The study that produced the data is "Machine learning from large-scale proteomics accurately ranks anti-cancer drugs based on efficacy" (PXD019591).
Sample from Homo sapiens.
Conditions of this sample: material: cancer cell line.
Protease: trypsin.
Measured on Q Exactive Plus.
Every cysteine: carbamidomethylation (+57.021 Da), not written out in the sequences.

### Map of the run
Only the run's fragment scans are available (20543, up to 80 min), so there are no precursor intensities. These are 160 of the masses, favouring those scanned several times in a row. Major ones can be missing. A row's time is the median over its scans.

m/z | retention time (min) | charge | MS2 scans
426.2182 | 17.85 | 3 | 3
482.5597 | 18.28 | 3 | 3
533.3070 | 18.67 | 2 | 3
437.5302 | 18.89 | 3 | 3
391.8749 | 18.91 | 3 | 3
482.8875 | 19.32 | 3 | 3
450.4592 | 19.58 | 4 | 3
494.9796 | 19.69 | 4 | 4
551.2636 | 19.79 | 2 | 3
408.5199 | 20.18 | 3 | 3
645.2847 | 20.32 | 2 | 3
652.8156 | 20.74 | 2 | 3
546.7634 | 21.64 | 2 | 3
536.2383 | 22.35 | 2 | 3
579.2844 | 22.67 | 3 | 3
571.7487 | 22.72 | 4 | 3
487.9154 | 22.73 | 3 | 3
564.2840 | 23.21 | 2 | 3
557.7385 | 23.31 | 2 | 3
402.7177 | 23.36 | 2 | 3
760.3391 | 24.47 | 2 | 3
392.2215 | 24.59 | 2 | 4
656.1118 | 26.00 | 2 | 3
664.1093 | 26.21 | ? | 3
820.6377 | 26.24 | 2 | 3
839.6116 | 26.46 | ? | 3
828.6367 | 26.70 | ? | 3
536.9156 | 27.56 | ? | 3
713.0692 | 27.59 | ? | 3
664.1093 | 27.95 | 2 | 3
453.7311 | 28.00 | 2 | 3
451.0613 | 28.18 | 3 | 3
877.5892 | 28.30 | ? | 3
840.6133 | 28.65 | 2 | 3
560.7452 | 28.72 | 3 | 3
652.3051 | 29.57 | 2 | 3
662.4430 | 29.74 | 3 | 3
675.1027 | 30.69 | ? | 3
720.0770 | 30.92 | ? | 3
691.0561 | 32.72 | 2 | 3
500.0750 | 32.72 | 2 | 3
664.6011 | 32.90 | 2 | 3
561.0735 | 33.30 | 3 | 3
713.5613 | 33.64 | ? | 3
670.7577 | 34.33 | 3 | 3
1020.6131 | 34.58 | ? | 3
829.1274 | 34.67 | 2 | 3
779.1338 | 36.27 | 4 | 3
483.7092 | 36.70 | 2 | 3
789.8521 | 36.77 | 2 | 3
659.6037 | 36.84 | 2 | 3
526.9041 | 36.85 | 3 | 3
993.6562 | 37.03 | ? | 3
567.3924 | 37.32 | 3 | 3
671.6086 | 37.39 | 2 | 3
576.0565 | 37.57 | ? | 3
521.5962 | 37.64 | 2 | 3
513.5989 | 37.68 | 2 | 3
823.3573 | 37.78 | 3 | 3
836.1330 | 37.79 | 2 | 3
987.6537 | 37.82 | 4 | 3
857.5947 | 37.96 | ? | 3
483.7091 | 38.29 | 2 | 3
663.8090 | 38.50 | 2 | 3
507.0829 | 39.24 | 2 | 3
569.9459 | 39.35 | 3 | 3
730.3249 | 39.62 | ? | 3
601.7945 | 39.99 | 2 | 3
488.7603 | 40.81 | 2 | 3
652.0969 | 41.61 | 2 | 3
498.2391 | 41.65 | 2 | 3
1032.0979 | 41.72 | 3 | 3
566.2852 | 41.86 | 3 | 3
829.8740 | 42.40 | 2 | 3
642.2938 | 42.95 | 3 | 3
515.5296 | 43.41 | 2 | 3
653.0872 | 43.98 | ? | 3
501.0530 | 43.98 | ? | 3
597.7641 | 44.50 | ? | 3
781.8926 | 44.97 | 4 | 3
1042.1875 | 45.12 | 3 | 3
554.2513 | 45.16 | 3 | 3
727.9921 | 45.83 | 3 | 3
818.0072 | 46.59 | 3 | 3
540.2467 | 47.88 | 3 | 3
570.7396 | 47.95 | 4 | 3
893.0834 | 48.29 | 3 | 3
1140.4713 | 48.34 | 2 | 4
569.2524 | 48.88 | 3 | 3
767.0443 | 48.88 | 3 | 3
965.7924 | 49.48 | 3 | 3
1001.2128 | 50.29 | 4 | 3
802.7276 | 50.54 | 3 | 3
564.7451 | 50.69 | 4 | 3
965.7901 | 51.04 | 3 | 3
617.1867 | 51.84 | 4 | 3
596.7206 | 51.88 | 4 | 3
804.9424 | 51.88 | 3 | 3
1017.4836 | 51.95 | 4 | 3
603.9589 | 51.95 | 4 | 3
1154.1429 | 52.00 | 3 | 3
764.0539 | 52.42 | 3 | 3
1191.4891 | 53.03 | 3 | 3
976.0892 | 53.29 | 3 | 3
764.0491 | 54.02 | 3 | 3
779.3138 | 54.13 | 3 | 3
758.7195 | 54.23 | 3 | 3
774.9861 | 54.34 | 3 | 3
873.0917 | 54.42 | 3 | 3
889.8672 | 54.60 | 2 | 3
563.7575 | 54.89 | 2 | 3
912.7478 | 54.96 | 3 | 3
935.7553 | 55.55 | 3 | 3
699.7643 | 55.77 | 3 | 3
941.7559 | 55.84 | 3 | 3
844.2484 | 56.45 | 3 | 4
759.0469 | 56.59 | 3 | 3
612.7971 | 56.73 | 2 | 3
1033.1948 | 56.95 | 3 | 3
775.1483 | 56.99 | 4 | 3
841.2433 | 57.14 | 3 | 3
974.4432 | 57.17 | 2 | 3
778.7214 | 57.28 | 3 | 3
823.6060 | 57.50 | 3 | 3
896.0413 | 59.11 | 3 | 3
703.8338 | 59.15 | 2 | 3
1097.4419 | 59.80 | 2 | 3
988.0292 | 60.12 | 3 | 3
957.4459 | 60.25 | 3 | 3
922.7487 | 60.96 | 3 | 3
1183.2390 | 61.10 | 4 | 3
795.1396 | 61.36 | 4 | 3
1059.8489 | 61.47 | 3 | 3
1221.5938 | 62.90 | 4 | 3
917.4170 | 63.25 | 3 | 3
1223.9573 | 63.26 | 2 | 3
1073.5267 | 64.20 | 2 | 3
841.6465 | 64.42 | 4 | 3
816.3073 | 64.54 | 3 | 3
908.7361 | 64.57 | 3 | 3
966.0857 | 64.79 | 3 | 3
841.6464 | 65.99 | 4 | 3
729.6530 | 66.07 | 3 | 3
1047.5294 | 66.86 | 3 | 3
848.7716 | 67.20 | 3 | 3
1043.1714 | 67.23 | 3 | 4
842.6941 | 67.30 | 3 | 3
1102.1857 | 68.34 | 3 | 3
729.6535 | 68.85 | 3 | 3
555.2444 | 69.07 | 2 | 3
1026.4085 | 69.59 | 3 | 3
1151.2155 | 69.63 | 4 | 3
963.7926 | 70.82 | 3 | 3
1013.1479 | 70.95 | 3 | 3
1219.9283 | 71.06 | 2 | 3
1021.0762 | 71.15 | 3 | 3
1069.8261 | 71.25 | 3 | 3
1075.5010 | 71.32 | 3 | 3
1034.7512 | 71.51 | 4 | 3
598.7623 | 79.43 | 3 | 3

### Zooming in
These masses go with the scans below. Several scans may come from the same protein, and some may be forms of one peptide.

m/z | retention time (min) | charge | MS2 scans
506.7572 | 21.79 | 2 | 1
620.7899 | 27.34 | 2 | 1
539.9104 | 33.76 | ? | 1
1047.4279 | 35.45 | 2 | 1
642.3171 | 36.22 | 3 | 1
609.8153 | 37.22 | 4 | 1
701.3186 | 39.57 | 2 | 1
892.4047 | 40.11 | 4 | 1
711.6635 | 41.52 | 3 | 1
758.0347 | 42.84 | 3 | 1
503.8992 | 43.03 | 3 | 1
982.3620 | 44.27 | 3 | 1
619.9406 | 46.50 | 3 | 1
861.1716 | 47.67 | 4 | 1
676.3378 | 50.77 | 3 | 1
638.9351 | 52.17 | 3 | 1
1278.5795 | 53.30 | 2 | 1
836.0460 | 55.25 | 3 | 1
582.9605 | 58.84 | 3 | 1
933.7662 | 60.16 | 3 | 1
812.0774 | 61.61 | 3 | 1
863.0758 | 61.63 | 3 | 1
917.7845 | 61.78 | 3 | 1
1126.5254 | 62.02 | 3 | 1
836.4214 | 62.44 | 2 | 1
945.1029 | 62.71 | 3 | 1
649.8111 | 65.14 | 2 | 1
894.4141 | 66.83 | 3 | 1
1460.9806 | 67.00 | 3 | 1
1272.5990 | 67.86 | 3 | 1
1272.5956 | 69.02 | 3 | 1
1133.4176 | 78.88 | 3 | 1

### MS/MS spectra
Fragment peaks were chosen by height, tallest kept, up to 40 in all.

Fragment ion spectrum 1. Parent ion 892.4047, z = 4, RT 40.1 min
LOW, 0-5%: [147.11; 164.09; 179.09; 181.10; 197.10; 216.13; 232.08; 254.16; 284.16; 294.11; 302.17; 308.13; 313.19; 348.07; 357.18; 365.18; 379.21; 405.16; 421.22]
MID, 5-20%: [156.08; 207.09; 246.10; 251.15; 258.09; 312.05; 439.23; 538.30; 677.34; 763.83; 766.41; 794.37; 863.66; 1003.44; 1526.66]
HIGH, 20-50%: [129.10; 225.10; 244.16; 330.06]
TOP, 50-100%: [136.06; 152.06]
Annotated peaks: 147.11 (y1 +K), 244.16 (y2 +P), 225.10 (b2 +HS), 439.23 (b4 +TI), 538.30 (b5 +V), 766.41 (b7 +LD), 677.34 (b12(2+)), 129.10 (y1-18), 313.19 (y3-98), 207.09 (b2-18), 308.13 (b3-18), 421.22 (b4-18), 197.10 (a2), 284.16 (internal STI-18), 302.17 (internal STI), 357.18 (internal SPTA), 405.16 (internal PCF)
Match: HSTIVLDTNDKESPTASKPCFPENESSPSS(+79.97)PK
Certainty: 50%
Alternatives: HSTIVLDTNDKESPTASKPCFPENESS(+79.97)PSSPK (20%); HSTIVLDTNDKESPTASKPCFPENES(+79.97)SPSSPK (5%); HSTIVLDTNDKESPTASKPCFPENESSPS(+79.97)SPK (5%)

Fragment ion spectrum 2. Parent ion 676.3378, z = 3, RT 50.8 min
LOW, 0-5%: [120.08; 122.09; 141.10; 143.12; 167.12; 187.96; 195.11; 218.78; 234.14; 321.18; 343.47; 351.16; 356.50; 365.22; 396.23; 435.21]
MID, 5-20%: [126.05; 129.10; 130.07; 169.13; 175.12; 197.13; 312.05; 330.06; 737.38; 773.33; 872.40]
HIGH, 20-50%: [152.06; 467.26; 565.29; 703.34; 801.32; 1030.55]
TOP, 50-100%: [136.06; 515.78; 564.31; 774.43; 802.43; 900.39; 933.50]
Annotated peaks: 234.14 (y2 +SK), 321.18 (y3 +S), 565.29 (y5 +PF), 737.38 (y7 +AT), 933.50 (y9 +PV), 467.26 (y9(2+)), 1030.55 (y10 +P), 515.78 (y10(2+)), 564.31 (y11(2+) +P), 801.32 (b7), 900.39 (b8 +V), 129.10 (y1-18), 396.23 (b4-98), 703.34 (b7-98), 802.43 (b8-98), 773.33 (a7), 872.40 (a8), 167.12 (internal PP-28), 169.13 (internal VP-28), 195.11 (internal PP), 197.13 (internal VP), 365.22 (internal PPVA), 120.08 (Imm-F)
Match: ARVS(+79.97)SGYVPPPVATPFSSK
Certainty: 65%
Alternatives: ARVSS(+79.97)GYVPPPVATPFSSK (30%)

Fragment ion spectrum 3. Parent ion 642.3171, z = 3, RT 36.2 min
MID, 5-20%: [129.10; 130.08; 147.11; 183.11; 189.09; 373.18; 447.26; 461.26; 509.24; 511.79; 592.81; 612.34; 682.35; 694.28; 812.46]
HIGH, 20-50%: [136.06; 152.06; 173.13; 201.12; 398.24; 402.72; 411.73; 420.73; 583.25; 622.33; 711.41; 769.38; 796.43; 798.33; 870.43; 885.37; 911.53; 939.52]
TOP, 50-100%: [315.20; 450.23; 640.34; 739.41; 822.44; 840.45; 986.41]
Annotated peaks: 147.11 (y1 +K), 315.20 (y3 +PA), 583.25 (y5 +ST(+79.97)), 798.33 (y7 +SQ), 885.37 (y8 +S), 986.41 (y9 +T), 373.18 (b3 +ESR), 640.34 (b6 +PGL), 739.41 (b7 +V), 840.45 (b8 +T), 420.73 (b8(2+)), 939.52 (b9 +V), 129.10 (y1-18), 130.08 (y1-17), 201.12 (y2-17), 398.24 (y4-98), 694.28 (y6-17), 509.24 (b5-18), 622.33 (b6-18), 822.44 (b8-18), 411.73 (b8-18(2+)), 461.26 (b9-18(2+)), 511.79 (b10-18(2+)), 189.09 (a2), 612.34 (a6), 711.41 (a7), 812.46 (a8), 911.53 (a9)
Match: ESRPGLVTVTSSQST(+79.97)PAK
Certainty: 85%
Alternatives: ESRPGLVTVTSSQS(+79.97)TPAK (10%)

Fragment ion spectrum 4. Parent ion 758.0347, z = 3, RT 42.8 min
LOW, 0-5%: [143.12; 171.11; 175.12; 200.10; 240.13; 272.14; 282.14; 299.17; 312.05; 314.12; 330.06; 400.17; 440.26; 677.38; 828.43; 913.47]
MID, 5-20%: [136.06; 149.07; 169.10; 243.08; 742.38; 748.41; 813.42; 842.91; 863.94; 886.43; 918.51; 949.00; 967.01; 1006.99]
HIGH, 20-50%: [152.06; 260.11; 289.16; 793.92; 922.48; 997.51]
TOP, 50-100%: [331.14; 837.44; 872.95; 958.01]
Annotated peaks: 175.12 (y1 +R), 289.16 (y2 +N), 742.38 (y6), 813.42 (y7 +A), 997.51 (y9 +PS), 842.91 (y15(2+)), 886.43 (y16(2+) +S), 1006.99 (y19(2+) +AVA), 260.11 (b2 +MQ), 331.14 (b3 +A), 272.14 (y2-17), 793.92 (y15-98(2+)), 837.44 (y16-98(2+)), 872.95 (y17-98(2+)), 958.01 (y19-98(2+)), 243.08 (b2-17), 314.12 (b3-17), 922.48 (b9-18), 143.12 (internal AV-28), 169.10 (internal PA), 171.11 (internal AV), 200.10 (internal QA), 299.17 (internal QAV), 440.26 (internal SPVR)
Match: MQAVASPVRPAS(+79.97)PSAPLQDNR
Certainty: 99%

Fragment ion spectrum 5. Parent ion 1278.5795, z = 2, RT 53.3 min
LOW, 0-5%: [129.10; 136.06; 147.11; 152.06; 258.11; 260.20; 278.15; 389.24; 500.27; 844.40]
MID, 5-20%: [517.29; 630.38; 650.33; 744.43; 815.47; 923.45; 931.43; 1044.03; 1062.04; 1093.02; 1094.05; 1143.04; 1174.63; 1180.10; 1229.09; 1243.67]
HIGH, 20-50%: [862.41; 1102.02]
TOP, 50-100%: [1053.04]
Annotated peaks: 147.11 (y1 +K), 260.20 (y2 +L), 389.24 (y3 +E), 517.29 (y4 +Q), 630.38 (y5 +L), 744.43 (y6 +N), 815.47 (y7 +A), 1174.63 (y10 +PVY), 1102.02 (y19(2+)), 129.10 (y1-18), 500.27 (y4-17), 1243.67 (y11-98), 1053.04 (y19-98(2+)), 1093.02 (y19-18(2+)), 258.11 (internal QE), 650.33 (internal PPNQGR)
Match: ATT(+79.97)PPNQGRPDS(+79.97)PVYANLQELK
Certainty: 80%
Alternatives: AT(+79.97)TPPNQGRPDS(+79.97)PVYANLQELK (5%)

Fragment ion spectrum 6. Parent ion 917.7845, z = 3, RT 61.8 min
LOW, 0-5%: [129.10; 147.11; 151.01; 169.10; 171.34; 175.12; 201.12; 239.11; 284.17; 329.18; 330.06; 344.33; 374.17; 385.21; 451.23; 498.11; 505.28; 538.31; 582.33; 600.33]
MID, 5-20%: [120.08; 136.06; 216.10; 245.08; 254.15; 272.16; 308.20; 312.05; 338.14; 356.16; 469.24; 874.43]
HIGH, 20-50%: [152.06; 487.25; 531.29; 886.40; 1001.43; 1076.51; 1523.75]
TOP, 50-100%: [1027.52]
Annotated peaks: 147.11 (y1 +K), 284.17 (y2 +H), 385.21 (y3 +T), 886.40 (y7), 1001.43 (y8 +N(+0.98)), 1523.75 (y13), 1076.51 (y19(2+)), 201.12 (b2 +IS), 329.18 (b3 +Q), 487.25 (b5 +SA), 600.33 (b6 +L), 129.10 (y1-18), 1027.52 (y19-98(2+)), 469.24 (b5-18), 582.33 (b6-18), 169.10 (internal PA), 216.10 (internal SQ), 239.11 (internal TH), 254.15 (internal SAL-18), 272.16 (internal SAL), 308.20 (internal LPP), 374.17 (internal SQSA)
Match: ISQSALPPLPGS(+79.97)PAIQIN(+0.98)GEWETHK
Certainty: 90%

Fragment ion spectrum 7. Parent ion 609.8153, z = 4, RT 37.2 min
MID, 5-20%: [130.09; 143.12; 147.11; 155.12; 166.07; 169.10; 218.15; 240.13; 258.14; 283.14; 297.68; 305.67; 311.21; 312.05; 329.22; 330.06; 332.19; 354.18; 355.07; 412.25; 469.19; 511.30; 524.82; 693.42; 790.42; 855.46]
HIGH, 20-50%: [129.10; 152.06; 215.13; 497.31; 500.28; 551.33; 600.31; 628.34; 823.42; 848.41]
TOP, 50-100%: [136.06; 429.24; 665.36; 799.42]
Annotated peaks: 147.11 (y1 +K), 332.19 (y3 +GQ), 429.24 (y4 +P), 215.13 (y4(2+)), 500.28 (y5 +A), 628.34 (y6 +Q), 855.46 (y9 +GGL), 329.22 (b3 +KSL), 497.31 (b5 +PA), 297.68 (b6(2+) +P), 693.42 (b7 +V), 524.82 (b10(2+) +AQR), 848.41 (b17(2+)), 129.10 (y1-18), 130.09 (y1-17), 258.14 (y2-17), 823.42 (y17-98(2+)), 311.21 (b3-18), 665.36 (b13-98(2+)), 799.42 (b17-98(2+)), 169.10 (internal PA), 283.14 (internal PGQ), 354.18 (internal QAPG)
Match: KSLPAPVAQRPDS(+79.97)PGGGLQAPGQK
Certainty: 99%

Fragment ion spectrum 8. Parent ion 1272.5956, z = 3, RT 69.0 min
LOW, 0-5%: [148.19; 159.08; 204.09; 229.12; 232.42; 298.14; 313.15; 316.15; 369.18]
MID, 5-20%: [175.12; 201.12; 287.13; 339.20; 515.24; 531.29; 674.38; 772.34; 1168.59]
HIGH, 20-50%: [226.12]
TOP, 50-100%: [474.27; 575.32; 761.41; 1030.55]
Annotated peaks: 175.12 (y1 +R), 474.27 (y4 +PTT), 575.32 (y5 +T), 674.38 (y6 +V), 761.41 (y7 +S), 1030.55 (y10 +PTA), 229.12 (b2 +DI), 316.15 (b3 +S), 515.24 (b5 +AQ), 772.34 (b8 +EGA), 298.14 (b3-18), 369.18 (b4-18), 201.12 (a2), 159.08 (internal SA), 226.12 (internal PQ), 287.13 (internal SAQ), 313.15 (internal SPQ), 339.20 (internal PQL)
Match: DISAQEGASPASLMAMGTTSPQLSLSSS(+79.97)PTASVTPTTR
Certainty: 50%
Alternatives: DISAQEGASPASLMAMGTTSPQLSLS(+79.97)SSPTASVTPTTR (10%); DISAQEGASPASLMAMGTTSPQLSLSS(+79.97)SPTASVTPTTR (10%); DISAQEGASPASLMAMGTTS(+79.97)PQLSLSSSPTASVTPTTR (5%)

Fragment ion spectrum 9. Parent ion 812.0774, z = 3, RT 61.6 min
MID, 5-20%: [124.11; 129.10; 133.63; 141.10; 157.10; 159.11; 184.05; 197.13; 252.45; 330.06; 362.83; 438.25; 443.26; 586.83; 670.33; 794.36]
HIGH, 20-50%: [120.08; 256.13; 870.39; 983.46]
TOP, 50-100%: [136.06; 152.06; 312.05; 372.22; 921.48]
Annotated peaks: 372.22 (y3 +PQK), 443.26 (y4 +A), 921.48 (y8), 438.25 (b4), 870.39 (b8), 983.46 (b9 +I), 129.10 (y1-18), 157.10 (a2), 256.13 (internal SAP), 120.08 (Imm-F)
Match: (+42.01)-AAPRPS(+79.97)PAISVSVSAPAFYAPQK
Certainty: 90%

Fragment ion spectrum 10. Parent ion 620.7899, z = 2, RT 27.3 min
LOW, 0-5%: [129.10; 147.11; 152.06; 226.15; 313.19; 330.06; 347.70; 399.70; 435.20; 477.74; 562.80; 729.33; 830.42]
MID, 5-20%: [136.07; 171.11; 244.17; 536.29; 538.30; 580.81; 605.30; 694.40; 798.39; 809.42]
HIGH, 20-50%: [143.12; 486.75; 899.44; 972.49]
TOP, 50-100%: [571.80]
Annotated peaks: 147.11 (y1 +K), 244.17 (y2 +P), 171.11 (b2 +AV), 605.30 (b5 +YDR), 830.42 (b8 +PGA), 129.10 (y1-18), 226.15 (y2-18), 313.19 (y3-98), 538.30 (y6-98), 694.40 (y7-98), 347.70 (y7-98(2+)), 809.42 (y8-98), 972.49 (y9-98), 486.75 (y9-98(2+)), 536.29 (y10-98(2+)), 899.44 (b9-98), 143.12 (a2), 571.80 (p-98(2+)), 435.20 (internal YDR)
Match: AVYDRPGAS(+79.97)PK
Certainty: 99%

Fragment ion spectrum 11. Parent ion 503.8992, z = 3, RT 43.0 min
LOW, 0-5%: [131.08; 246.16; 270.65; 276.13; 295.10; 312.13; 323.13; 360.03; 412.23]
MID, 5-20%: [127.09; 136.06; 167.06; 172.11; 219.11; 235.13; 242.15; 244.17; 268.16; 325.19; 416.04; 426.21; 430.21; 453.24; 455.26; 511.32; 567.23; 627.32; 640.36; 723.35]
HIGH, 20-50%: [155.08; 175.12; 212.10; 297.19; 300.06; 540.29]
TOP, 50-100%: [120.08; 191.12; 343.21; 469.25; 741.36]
Annotated peaks: 175.12 (y1 +R), 246.16 (y2 +A), 343.21 (y3 +P), 172.11 (y3(2+)), 567.23 (y5 +GS(+79.97)), 219.11 (b2 +AF), 276.13 (b3 +G), 430.21 (b5 +PG), 412.23 (y4-98), 469.25 (y5-98), 235.13 (y5-98(2+)), 540.29 (y6-98), 270.65 (y6-98(2+)), 627.32 (y7-98), 741.36 (y9-98), 191.12 (a2), 127.09 (internal GP-28), 155.08 (internal GP), 212.10 (internal GPG), 242.15 (internal LQ), 268.16 (internal PGL), 325.19 (internal GPGL), 453.24 (internal PGLQG), 120.08 (Imm-F)
Match: AFGPGLQGGSAGS(+79.97)PAR
Certainty: 99%

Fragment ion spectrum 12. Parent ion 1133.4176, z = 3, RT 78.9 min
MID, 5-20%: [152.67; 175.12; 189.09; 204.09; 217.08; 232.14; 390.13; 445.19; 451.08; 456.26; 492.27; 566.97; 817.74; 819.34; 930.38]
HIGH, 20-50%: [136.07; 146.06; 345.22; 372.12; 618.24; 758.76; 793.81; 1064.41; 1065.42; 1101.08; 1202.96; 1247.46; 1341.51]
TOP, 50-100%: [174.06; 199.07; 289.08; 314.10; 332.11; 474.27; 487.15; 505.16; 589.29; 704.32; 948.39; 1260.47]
Annotated peaks: 175.12 (y1 +R), 232.14 (y2 +G), 345.22 (y3 +L), 474.27 (y4 +E), 589.29 (y5 +D), 704.32 (y6 +D), 819.34 (y7 +D), 948.39 (y8 +E), 456.26 (y4-18), 930.38 (y8-18), 1247.46 (y11-98), 793.81 (y14-98(2+))
Match: MDT(+79.97)DLYDEFGNYIGPELDS(+79.97)DEDDDELGR
Certainty: 35%
Alternatives: MDTDLY(+79.97)DEFGNYIGPELDS(+79.97)DEDDDELGR (30%); MDTDLYDEFGNY(+79.97)IGPELDS(+79.97)DEDDDELGR (25%)

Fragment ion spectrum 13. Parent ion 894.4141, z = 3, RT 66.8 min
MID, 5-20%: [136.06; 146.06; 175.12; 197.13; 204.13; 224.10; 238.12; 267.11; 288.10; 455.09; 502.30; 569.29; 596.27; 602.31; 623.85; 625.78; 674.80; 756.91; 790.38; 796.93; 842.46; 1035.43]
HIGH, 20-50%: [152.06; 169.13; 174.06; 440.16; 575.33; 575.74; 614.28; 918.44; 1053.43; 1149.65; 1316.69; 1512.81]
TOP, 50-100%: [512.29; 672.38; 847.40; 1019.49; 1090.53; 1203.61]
Annotated peaks: 175.12 (y1 +R), 512.29 (y4 +HTV), 790.38 (y6 +YD), 847.40 (y7 +G), 918.44 (y8 +A), 1019.49 (y9 +T), 1090.53 (y10 +A), 1203.61 (y11 +L), 602.31 (y11(2+)), 1316.69 (y12 +I), 1512.81 (y14 +PV), 756.91 (y14(2+)), 174.06 (b1 +(+42.01)-M), 288.10 (b2 +N), 146.06 (a1), 169.13 (internal PV-28), 197.13 (internal PV)
Match: (+42.01)-MNTS(+79.97)PGTVGSDPVILATAGYDHTVR
Certainty: 80%
Alternatives: (+42.01)-MNT(+79.97)SPGTVGSDPVILATAGYDHTVR (5%)

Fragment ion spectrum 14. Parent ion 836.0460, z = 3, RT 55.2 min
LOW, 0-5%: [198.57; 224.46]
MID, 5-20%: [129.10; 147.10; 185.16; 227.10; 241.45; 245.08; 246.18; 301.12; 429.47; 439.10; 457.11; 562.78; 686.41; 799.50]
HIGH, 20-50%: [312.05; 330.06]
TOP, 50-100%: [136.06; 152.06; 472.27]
Annotated peaks: 246.18 (y2 +VK), 472.27 (y4 +PE), 686.41 (y6 +TI), 799.50 (y7 +L), 129.10 (y1-18)
Match: LSS(+79.97)LHGDDQDSEDEVLTIPEVK
Certainty: 20%
Alternatives: LS(+79.97)SLHGDDQDSEDEVLTIPEVK (20%); LSSLHGDDQDS(+79.97)EDEVLTIPEVK (20%)

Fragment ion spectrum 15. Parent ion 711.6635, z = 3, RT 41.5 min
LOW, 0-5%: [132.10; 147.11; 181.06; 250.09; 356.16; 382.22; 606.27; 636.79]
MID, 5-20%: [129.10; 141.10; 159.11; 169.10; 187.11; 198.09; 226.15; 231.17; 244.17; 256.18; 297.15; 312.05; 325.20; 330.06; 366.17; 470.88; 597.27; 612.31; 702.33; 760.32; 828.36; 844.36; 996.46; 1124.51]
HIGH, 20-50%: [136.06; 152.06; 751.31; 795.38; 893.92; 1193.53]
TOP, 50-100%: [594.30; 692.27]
Annotated peaks: 132.10 (y1 +L), 231.17 (y2 +V), 256.18 (b2 +RV), 692.27 (b6), 636.79 (b12(2+)), 760.32 (b14(2+) +CS), 844.36 (b16(2+) +PA), 325.20 (b3-98), 382.22 (b4-98), 594.30 (b6-98), 996.46 (b9-18), 751.31 (b14-18(2+)), 795.38 (b16-98(2+)), 141.10 (internal PA-28), 159.11 (internal SV-28), 169.10 (internal PA), 187.11 (internal SV), 226.15 (internal PK), 297.15 (internal PAQ), 356.16 (internal PGSN)
Match: RVS(+79.97)GPDPKPGSNCSPAQSVL
Certainty: 90%

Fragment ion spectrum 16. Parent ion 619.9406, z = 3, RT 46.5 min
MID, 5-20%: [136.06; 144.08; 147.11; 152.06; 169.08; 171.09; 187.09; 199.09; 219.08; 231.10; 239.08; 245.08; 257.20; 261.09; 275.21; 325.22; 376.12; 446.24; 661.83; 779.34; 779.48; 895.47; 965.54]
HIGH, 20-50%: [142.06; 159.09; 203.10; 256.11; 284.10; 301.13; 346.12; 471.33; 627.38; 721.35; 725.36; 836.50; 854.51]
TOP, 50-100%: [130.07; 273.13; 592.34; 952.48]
Annotated peaks: 147.11 (y1 +K), 275.21 (y2 +K), 471.33 (y4 +PV), 725.36 (y6 +SS(+79.97)), 895.47 (y8 +GI), 952.48 (y9 +G), 779.34 (y14(2+)), 301.13 (b2 +NW), 257.20 (y2-18), 627.38 (y6-98), 854.51 (y9-98), 284.10 (b2-17), 273.13 (a2), 203.10 (internal TE-28), 231.10 (internal TE), 245.08 (internal ED), 261.09 (internal ME), 325.22 (internal PVK), 346.12 (internal TED), 159.09 (Imm-W)
Match: NWTEDMEGGISS(+79.97)PVKK
Certainty: 80%
Alternatives: NWTEDMEGGIS(+79.97)SPVKK (10%)

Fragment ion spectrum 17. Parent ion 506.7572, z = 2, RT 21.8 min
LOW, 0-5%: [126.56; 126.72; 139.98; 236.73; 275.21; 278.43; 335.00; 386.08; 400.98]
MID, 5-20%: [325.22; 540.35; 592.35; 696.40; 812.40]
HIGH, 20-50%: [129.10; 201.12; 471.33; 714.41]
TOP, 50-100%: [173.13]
Annotated peaks: 275.21 (y2 +KK), 471.33 (y4 +PV), 812.40 (y7 +SSS(+79.97)), 201.12 (b2 +SL), 129.10 (y1-18), 540.35 (y5-98), 714.41 (y7-98), 173.13 (a2)
Match: SLSSS(+79.97)PVKK
Certainty: 90%

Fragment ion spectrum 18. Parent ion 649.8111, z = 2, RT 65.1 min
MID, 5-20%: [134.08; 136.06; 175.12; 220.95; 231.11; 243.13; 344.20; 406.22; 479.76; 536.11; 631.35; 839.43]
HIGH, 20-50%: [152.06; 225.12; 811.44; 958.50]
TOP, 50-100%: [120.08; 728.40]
Annotated peaks: 175.12 (y1 +R), 631.35 (y5), 728.40 (y6 +P), 243.13 (b2 +(+42.01)-SI), 811.44 (y7-98), 406.22 (y7-98(2+)), 958.50 (y8-98), 479.76 (y8-98(2+)), 225.12 (b2-18), 120.08 (Imm-F)
Match: (+42.01)-SIFT(+79.97)PTNQIR
Certainty: 99%

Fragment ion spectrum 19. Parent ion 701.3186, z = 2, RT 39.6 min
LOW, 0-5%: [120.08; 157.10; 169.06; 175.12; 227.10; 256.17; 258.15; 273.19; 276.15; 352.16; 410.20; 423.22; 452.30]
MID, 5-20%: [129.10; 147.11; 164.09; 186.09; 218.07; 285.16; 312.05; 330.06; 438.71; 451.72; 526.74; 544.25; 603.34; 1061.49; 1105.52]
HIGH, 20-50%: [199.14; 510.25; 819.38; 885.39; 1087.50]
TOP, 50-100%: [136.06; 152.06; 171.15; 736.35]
Annotated peaks: 147.11 (y1 +K), 276.15 (y2 +E), 423.22 (y3 +F), 510.25 (y4 +S), 736.35 (y6 +PE), 199.14 (b2 +VV), 256.17 (b3 +G), 129.10 (y1-18), 258.15 (y2-18), 819.38 (y7-98), 410.20 (y7-98(2+)), 1105.52 (y10-98), 171.15 (a2), 285.16 (internal VGQ), 120.08 (Imm-F)
Match: VVGQTT(+79.97)PESFEK
Certainty: 98%

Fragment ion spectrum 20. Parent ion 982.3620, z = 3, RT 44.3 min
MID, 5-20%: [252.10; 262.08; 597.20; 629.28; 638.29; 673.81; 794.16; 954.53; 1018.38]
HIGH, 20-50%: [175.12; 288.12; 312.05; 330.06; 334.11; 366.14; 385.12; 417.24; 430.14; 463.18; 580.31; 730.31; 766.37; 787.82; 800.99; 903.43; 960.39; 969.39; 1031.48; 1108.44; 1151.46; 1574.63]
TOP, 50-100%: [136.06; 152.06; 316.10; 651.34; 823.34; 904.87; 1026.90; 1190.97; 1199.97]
Annotated peaks: 175.12 (y1 +R), 417.24 (y3 +LE), 580.31 (y4 +Y), 651.34 (y5 +A), 766.37 (y6 +D), 903.43 (y7 +H), 1031.48 (y8 +Q), 1018.38 (y16(2+)), 334.11 (b3 +EGM(+15.99)), 629.28 (y10-18(2+)), 730.31 (y12-98(2+)), 1574.63 (y13-98), 787.82 (y13-98(2+)), 823.34 (y14-98(2+)), 904.87 (y15-98(2+)), 969.39 (y16-98(2+)), 1026.90 (y17-98(2+)), 1108.44 (y18-98(2+)), 316.10 (b3-18), 430.14 (b4-18), 262.08 (internal M(+15.99)N), 463.18 (internal PSYD)
Match: EGM(+15.99)NPSYDEYADS(+79.97)DEDQHDAYLER
Certainty: 99%

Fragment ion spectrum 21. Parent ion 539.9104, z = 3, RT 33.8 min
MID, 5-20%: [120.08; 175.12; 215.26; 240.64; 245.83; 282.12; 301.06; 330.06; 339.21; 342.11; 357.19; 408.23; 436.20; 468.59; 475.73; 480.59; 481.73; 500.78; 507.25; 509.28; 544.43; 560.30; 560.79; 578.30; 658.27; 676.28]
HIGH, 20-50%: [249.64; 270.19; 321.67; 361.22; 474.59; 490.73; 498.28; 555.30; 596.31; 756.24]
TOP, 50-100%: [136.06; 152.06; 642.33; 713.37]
Annotated peaks: 175.12 (y1 +R), 361.22 (y3 +SV), 498.28 (y4 +H), 249.64 (y4(2+)), 555.30 (y5 +G), 642.33 (y6 +S), 321.67 (y6(2+)), 713.37 (y7 +A), 357.19 (y7(2+)), 270.19 (b2 +RL), 240.64 (y4-18(2+)), 339.21 (b3-98), 507.25 (p-98(3+)), 282.12 (internal SGH)
Match: RLS(+79.97)STS(+79.97)LASGHSVR
Certainty: 25%
Alternatives: RLS(+79.97)S(+79.97)TSLASGHSVR (25%); RLS(+79.97)ST(+79.97)SLASGHSVR (20%); RLSS(+79.97)T(+79.97)SLASGHSVR (10%)

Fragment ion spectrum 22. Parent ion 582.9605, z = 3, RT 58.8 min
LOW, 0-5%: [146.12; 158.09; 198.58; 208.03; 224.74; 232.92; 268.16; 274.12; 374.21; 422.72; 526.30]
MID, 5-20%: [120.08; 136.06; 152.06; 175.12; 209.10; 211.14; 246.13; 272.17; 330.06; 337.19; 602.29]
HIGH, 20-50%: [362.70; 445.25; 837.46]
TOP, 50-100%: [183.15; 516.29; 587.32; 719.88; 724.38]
Annotated peaks: 175.12 (y1 +R), 374.21 (y4 +AAG), 445.25 (y5 +A), 516.29 (y6 +A), 587.32 (y7 +A), 724.38 (y8 +H), 362.70 (y8(2+)), 837.46 (y9 +L), 526.30 (y11(2+) +TL), 211.14 (b2 +PL), 268.16 (b3 +G), 158.09 (y1-17), 719.88 (y16-98(2+)), 337.19 (b4-98), 183.15 (a2), 209.10 (internal HA), 120.08 (Imm-F)
Match: PLGS(+79.97)GGFTLLHAAAAAGR
Certainty: 95%

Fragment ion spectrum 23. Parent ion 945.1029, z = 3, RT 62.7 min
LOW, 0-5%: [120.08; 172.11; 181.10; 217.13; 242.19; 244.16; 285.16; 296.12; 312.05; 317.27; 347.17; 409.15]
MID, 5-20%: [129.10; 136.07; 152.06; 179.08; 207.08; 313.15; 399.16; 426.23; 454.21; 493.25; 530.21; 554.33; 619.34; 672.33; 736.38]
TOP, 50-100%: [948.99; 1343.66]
Annotated peaks: 619.34 (y5), 493.25 (y9(2+)), 1343.66 (y13), 672.33 (y13(2+)), 736.38 (y14(2+) +K), 948.99 (y19(2+)), 347.17 (b3 +QAF), 172.11 (a2), 242.19 (internal LK), 313.15 (internal PGSA), 426.23 (internal PGSAL), 554.33 (internal PGSALK), 120.08 (Imm-F)
Match: QAFS(+79.97)MYEPGSALKPFGGPPGDELTTR
Certainty: 35%
Alternatives: QAFSMY(+79.97)EPGSALKPFGGPPGDELTTR (25%)

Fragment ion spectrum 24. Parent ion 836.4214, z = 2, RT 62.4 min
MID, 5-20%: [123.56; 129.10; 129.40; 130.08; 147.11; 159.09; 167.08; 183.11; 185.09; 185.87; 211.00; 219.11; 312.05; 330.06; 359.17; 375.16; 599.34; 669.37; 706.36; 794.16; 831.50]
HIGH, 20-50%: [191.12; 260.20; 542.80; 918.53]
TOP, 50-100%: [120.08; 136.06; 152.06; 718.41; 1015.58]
Annotated peaks: 147.11 (y1 +K), 260.20 (y2 +L), 718.41 (y7), 831.50 (y8 +L), 918.53 (y9 +S), 1015.58 (y10 +P), 219.11 (b2 +AF), 129.10 (y1-18), 130.08 (y1-17), 542.80 (y11-98(2+)), 599.34 (y12-98(2+)), 359.17 (b4-18), 191.12 (a2), 167.08 (internal PS-18), 185.09 (internal PS), 120.08 (Imm-F)
Match: AFGTLS(+79.97)PSLGNSSILK
Certainty: 90%
Alternatives: AFGT(+79.97)LSPSLGNSSILK (10%)

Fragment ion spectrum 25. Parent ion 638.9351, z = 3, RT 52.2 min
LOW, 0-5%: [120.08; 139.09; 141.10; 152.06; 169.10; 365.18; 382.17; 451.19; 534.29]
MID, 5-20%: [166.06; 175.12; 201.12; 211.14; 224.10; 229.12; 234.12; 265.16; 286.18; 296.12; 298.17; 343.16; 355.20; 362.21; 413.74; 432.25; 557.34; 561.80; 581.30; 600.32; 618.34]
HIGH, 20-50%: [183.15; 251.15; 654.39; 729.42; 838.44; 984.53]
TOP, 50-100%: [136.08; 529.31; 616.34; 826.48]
Annotated peaks: -
Match: no confident match

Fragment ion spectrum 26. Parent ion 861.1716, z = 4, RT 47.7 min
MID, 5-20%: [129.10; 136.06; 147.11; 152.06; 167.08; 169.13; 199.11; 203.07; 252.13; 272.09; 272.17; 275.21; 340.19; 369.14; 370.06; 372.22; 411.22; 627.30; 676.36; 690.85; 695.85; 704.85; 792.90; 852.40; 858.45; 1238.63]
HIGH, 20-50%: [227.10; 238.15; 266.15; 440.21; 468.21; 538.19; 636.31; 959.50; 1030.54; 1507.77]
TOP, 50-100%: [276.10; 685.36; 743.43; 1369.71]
Annotated peaks: 147.11 (y1 +K), 275.21 (y2 +K), 743.43 (y6), 372.22 (y6(2+)), 858.45 (y7 +D), 959.50 (y8 +T), 1030.54 (y9 +A), 1369.71 (y12 +PEL), 685.36 (y12(2+)), 203.07 (b2 +SD), 370.06 (b3 +S(+79.97)), 129.10 (y1-18), 676.36 (y12-18(2+)), 272.09 (b3-98), 369.14 (b4-98), 468.21 (b5-98), 199.11 (internal PT), 227.10 (internal PE), 340.19 (internal PEL), 411.22 (internal PELA), 627.30 (internal PELATD)
Match: SDS(+79.97)PVPTAPTSGGPKPSTASAVPELATDPELEKK
Certainty: 85%

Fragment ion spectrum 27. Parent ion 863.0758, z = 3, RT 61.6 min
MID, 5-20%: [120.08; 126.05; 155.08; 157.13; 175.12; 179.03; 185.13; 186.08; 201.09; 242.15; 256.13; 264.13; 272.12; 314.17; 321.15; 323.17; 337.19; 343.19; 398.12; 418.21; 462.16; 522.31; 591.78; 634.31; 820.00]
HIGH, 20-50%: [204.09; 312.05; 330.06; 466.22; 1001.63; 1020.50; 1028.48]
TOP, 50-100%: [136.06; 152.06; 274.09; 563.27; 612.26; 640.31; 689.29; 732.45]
Annotated peaks: 175.12 (y1 +R), 563.27 (y5), 634.31 (y6 +A), 612.26 (y11(2+)), 689.29 (y13(2+) +PG), 185.13 (b2 +AL), 314.17 (b3 +E), 466.22 (y9-98(2+)), 1028.48 (y10-98), 591.78 (y12-98(2+)), 640.31 (y13-98(2+)), 157.13 (a2), 155.08 (internal PG), 201.09 (internal EA), 242.15 (internal LQ), 272.12 (internal AAE)
Match: ALEAELQLAAEAPGPPS(+79.97)PMASATER
Certainty: 85%
Alternatives: ALEAELQLAAEAPGPPSPMAS(+79.97)ATER (5%)

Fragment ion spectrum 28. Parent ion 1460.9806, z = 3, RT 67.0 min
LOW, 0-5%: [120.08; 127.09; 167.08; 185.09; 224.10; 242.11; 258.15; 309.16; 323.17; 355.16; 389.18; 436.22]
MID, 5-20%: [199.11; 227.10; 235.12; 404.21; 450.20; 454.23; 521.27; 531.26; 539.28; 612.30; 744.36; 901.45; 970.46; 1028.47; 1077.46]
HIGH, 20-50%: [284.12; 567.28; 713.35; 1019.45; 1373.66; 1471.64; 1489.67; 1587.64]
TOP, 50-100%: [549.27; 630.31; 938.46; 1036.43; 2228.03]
Annotated peaks: 404.21 (y3 +QEK), 630.31 (y5 +PE), 1036.43 (y8 +PQT(+79.97)), 1587.64 (y13), 1077.46 (y19(2+)), 901.45 (b8), 2228.03 (b21), 258.15 (y2-18), 612.30 (y5-18), 713.35 (y6-98), 938.46 (y8-98), 1489.67 (y13-98), 1028.47 (y19-98(2+)), 389.18 (b4-18), 167.08 (internal PS-18), 185.09 (internal PS), 199.11 (internal PT), 224.10 (internal GPS-18), 227.10 (internal PE), 235.12 (internal PH), 242.11 (internal GPS), 284.12 (internal PEG), 355.16 (internal PEQ), 567.28 (internal PEGPSV), 120.08 (Imm-F)
Match: FATSLPHFPGCAGPTEDELSLPEGPSVPS(+79.97)SSLPQT(+79.97)PEQEK
Certainty: 25%
Alternatives: FATSLPHFPGCAGPTEDELSLPEGPSVPSS(+79.97)SLPQT(+79.97)PEQEK (20%); FATSLPHFPGCAGPTEDELSLPEGPSVPSSS(+79.97)LPQT(+79.97)PEQEK (15%)

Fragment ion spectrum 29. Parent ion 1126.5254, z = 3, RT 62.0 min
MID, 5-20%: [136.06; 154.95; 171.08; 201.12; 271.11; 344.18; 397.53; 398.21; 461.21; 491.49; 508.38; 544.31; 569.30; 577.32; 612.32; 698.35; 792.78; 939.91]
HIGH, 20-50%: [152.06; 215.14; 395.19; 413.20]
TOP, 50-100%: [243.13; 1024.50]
Annotated peaks: 398.21 (y3 +HNK), 1024.50 (y9), 243.13 (b2 +IE), 344.18 (b3 +T), 413.20 (b4-18), 215.14 (a2), 201.12 (internal SI)
Match: IETSIGQSTVIIDLTEDS(+79.97)NEQPDSLVDHNK
Certainty: 20%
Alternatives: IETSIGQS(+79.97)TVIIDLTEDSNEQPDSLVDHNK (15%); IETSIGQSTVIIDLT(+79.97)EDSNEQPDSLVDHNK (10%); IETSIGQST(+79.97)VIIDLTEDSNEQPDSLVDHNK (10%)

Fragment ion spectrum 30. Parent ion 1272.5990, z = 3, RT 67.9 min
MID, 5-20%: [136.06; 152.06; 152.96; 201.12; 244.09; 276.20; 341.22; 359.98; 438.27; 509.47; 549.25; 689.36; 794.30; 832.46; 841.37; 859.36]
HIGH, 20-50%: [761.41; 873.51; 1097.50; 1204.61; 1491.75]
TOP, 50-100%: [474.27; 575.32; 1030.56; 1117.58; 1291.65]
Annotated peaks: 474.27 (y4), 575.32 (y5 +T), 761.41 (y7 +SV), 832.46 (y8 +A), 1030.56 (y10 +PT), 1117.58 (y11 +S), 1204.61 (y12 +S), 1291.65 (y13 +S), 1491.75 (y15 +SL), 859.36 (b9), 841.37 (b9-18), 201.12 (a2)
Match: DISAQEGASPASLMAMGTTS(+79.97)PQLSLSSSPTASVTPTTR
Certainty: 50%
Alternatives: DISAQEGASPAS(+79.97)LMAMGTTSPQLSLSSSPTASVTPTTR (10%); DISAQEGAS(+79.97)PASLMAMGTTSPQLSLSSSPTASVTPTTR (10%); DISAQEGASPASLMAMGTT(+79.97)SPQLSLSSSPTASVTPTTR (5%)

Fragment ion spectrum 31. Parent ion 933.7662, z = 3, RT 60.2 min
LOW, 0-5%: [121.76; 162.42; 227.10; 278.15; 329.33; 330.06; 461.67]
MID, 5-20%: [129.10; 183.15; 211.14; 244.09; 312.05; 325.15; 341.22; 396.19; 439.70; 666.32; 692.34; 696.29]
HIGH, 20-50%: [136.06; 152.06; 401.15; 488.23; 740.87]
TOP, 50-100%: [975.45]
Annotated peaks: 666.32 (y6), 439.70 (y8(2+) +PD), 975.45 (y9 +P), 488.23 (y9(2+)), 692.34 (y13(2+)), 740.87 (y14(2+) +P), 325.15 (y6-17(2+)), 696.29 (b7-17), 183.15 (internal PI-28), 211.14 (internal PI), 244.09 (internal NE)
Match: GSNEDPILAPSGT(+79.97)PPPTIPPDETFGGR
Certainty: 25%
Alternatives: GS(+79.97)NEDPILAPSGTPPPTIPPDETFGGR (20%); GSNEDPILAPS(+79.97)GTPPPTIPPDETFGGR (15%)

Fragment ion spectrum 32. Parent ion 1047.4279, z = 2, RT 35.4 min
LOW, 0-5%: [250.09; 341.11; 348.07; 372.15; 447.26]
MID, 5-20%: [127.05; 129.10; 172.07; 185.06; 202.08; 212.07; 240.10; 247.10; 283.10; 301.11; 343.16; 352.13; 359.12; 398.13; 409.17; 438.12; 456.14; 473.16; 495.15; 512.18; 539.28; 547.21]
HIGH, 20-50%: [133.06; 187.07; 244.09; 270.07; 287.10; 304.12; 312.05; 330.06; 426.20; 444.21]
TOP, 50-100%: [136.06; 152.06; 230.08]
Annotated peaks: -
Match: unidentified

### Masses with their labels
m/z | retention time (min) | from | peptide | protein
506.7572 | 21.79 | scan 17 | SLSSS(+79.97)PVKK | CDC42EP4
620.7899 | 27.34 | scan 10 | AVYDRPGAS(+79.97)PK | NUP160
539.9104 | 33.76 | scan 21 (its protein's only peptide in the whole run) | RLS(+79.97)STS(+79.97)LASGHSVR (only a guess) | PRKD2, if the peptide is right (rests on one peptide)
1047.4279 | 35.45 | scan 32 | unlabelled | -
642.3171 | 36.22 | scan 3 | ESRPGLVTVTSSQST(+79.97)PAK (site uncertain) | DTL
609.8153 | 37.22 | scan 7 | KSLPAPVAQRPDS(+79.97)PGGGLQAPGQK | HABP4
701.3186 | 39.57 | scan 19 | VVGQTT(+79.97)PESFEK | AKAP12
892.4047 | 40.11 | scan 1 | HSTIVLDTNDKESPTASKPCFPENESSPSS(+79.97)PK (site uncertain) | ARHGAP12
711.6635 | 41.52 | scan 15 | RVS(+79.97)GPDPKPGSNCSPAQSVL | UBA1
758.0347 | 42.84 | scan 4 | MQAVASPVRPAS(+79.97)PSAPLQDNR | FILIP1L
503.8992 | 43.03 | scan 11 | AFGPGLQGGSAGS(+79.97)PAR | FLNA
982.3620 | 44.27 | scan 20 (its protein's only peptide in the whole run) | EGM(+15.99)NPSYDEYADS(+79.97)DEDQHDAYLER | SSRP1 (rests on one peptide)
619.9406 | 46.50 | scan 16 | NWTEDMEGGISS(+79.97)PVKK (site uncertain) | NFIC
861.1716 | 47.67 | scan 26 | SDS(+79.97)PVPTAPTSGGPKPSTASAVPELATDPELEKK | METTL3
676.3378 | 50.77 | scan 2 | ARVS(+79.97)SGYVPPPVATPFSSK (site uncertain) | ZYX
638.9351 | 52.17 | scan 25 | unlabelled | -
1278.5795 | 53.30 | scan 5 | ATT(+79.97)PPNQGRPDS(+79.97)PVYANLQELK (site uncertain) | ARHGAP12
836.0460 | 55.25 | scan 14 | LSS(+79.97)LHGDDQDSEDEVLTIPEVK (only a guess) | IGF2R, if the peptide is right
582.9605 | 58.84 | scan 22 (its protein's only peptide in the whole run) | PLGS(+79.97)GGFTLLHAAAAAGR | ANKZF1 (rests on one peptide)
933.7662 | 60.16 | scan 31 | GSNEDPILAPSGT(+79.97)PPPTIPPDETFGGR (only a guess) | PELP1, if the peptide is right
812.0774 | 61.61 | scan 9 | (+42.01)-AAPRPS(+79.97)PAISVSVSAPAFYAPQK | ZYX
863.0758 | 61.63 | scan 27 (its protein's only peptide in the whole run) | ALEAELQLAAEAPGPPS(+79.97)PMASATER (site uncertain) | RASSF7 (rests on one peptide)
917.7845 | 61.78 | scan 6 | ISQSALPPLPGS(+79.97)PAIQIN(+0.98)GEWETHK | ARHGAP12
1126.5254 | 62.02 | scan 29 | IETSIGQSTVIIDLTEDS(+79.97)NEQPDSLVDHNK (only a guess) | CHAF1A, if the peptide is right
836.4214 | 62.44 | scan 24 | AFGTLS(+79.97)PSLGNSSILK (site uncertain) | NUP153
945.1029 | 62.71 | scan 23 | QAFS(+79.97)MYEPGSALKPFGGPPGDELTTR (only a guess) | GIT1, if the peptide is right
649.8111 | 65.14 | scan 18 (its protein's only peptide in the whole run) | (+42.01)-SIFT(+79.97)PTNQIR | SBDS (rests on one peptide)
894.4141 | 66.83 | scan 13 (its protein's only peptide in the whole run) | (+42.01)-MNTS(+79.97)PGTVGSDPVILATAGYDHTVR (site uncertain) | MLST8 (rests on one peptide)
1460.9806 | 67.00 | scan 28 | FATSLPHFPGCAGPTEDELSLPEGPSVPS(+79.97)SSLPQT(+79.97)PEQEK (only a guess) | WDR62, if the peptide is right
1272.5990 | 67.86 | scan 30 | DISAQEGASPASLMAMGTTS(+79.97)PQLSLSSSPTASVTPTTR (uncertain) | SPECC1L, if the peptide is right
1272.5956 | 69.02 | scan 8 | DISAQEGASPASLMAMGTTSPQLSLSSS(+79.97)PTASVTPTTR (uncertain) | SPECC1L, if the peptide is right
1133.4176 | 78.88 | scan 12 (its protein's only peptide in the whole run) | MDT(+79.97)DLYDEFGNYIGPELDS(+79.97)DEDDDELGR (site uncertain) | EFTUD2 (rests on one peptide)

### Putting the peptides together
- Scans 1, 5 and 6: 3 peptides of Rho GTPase-activating protein 12 (ARHGAP12, Q8IWW6). These scans cover residues 229-275 and 422-453 of its 846 residues.
- Scans 2 and 9: 2 peptides of Zyxin (ZYX, Q15942). These scans cover residues 2-24 and 166-184 of its 572 residues.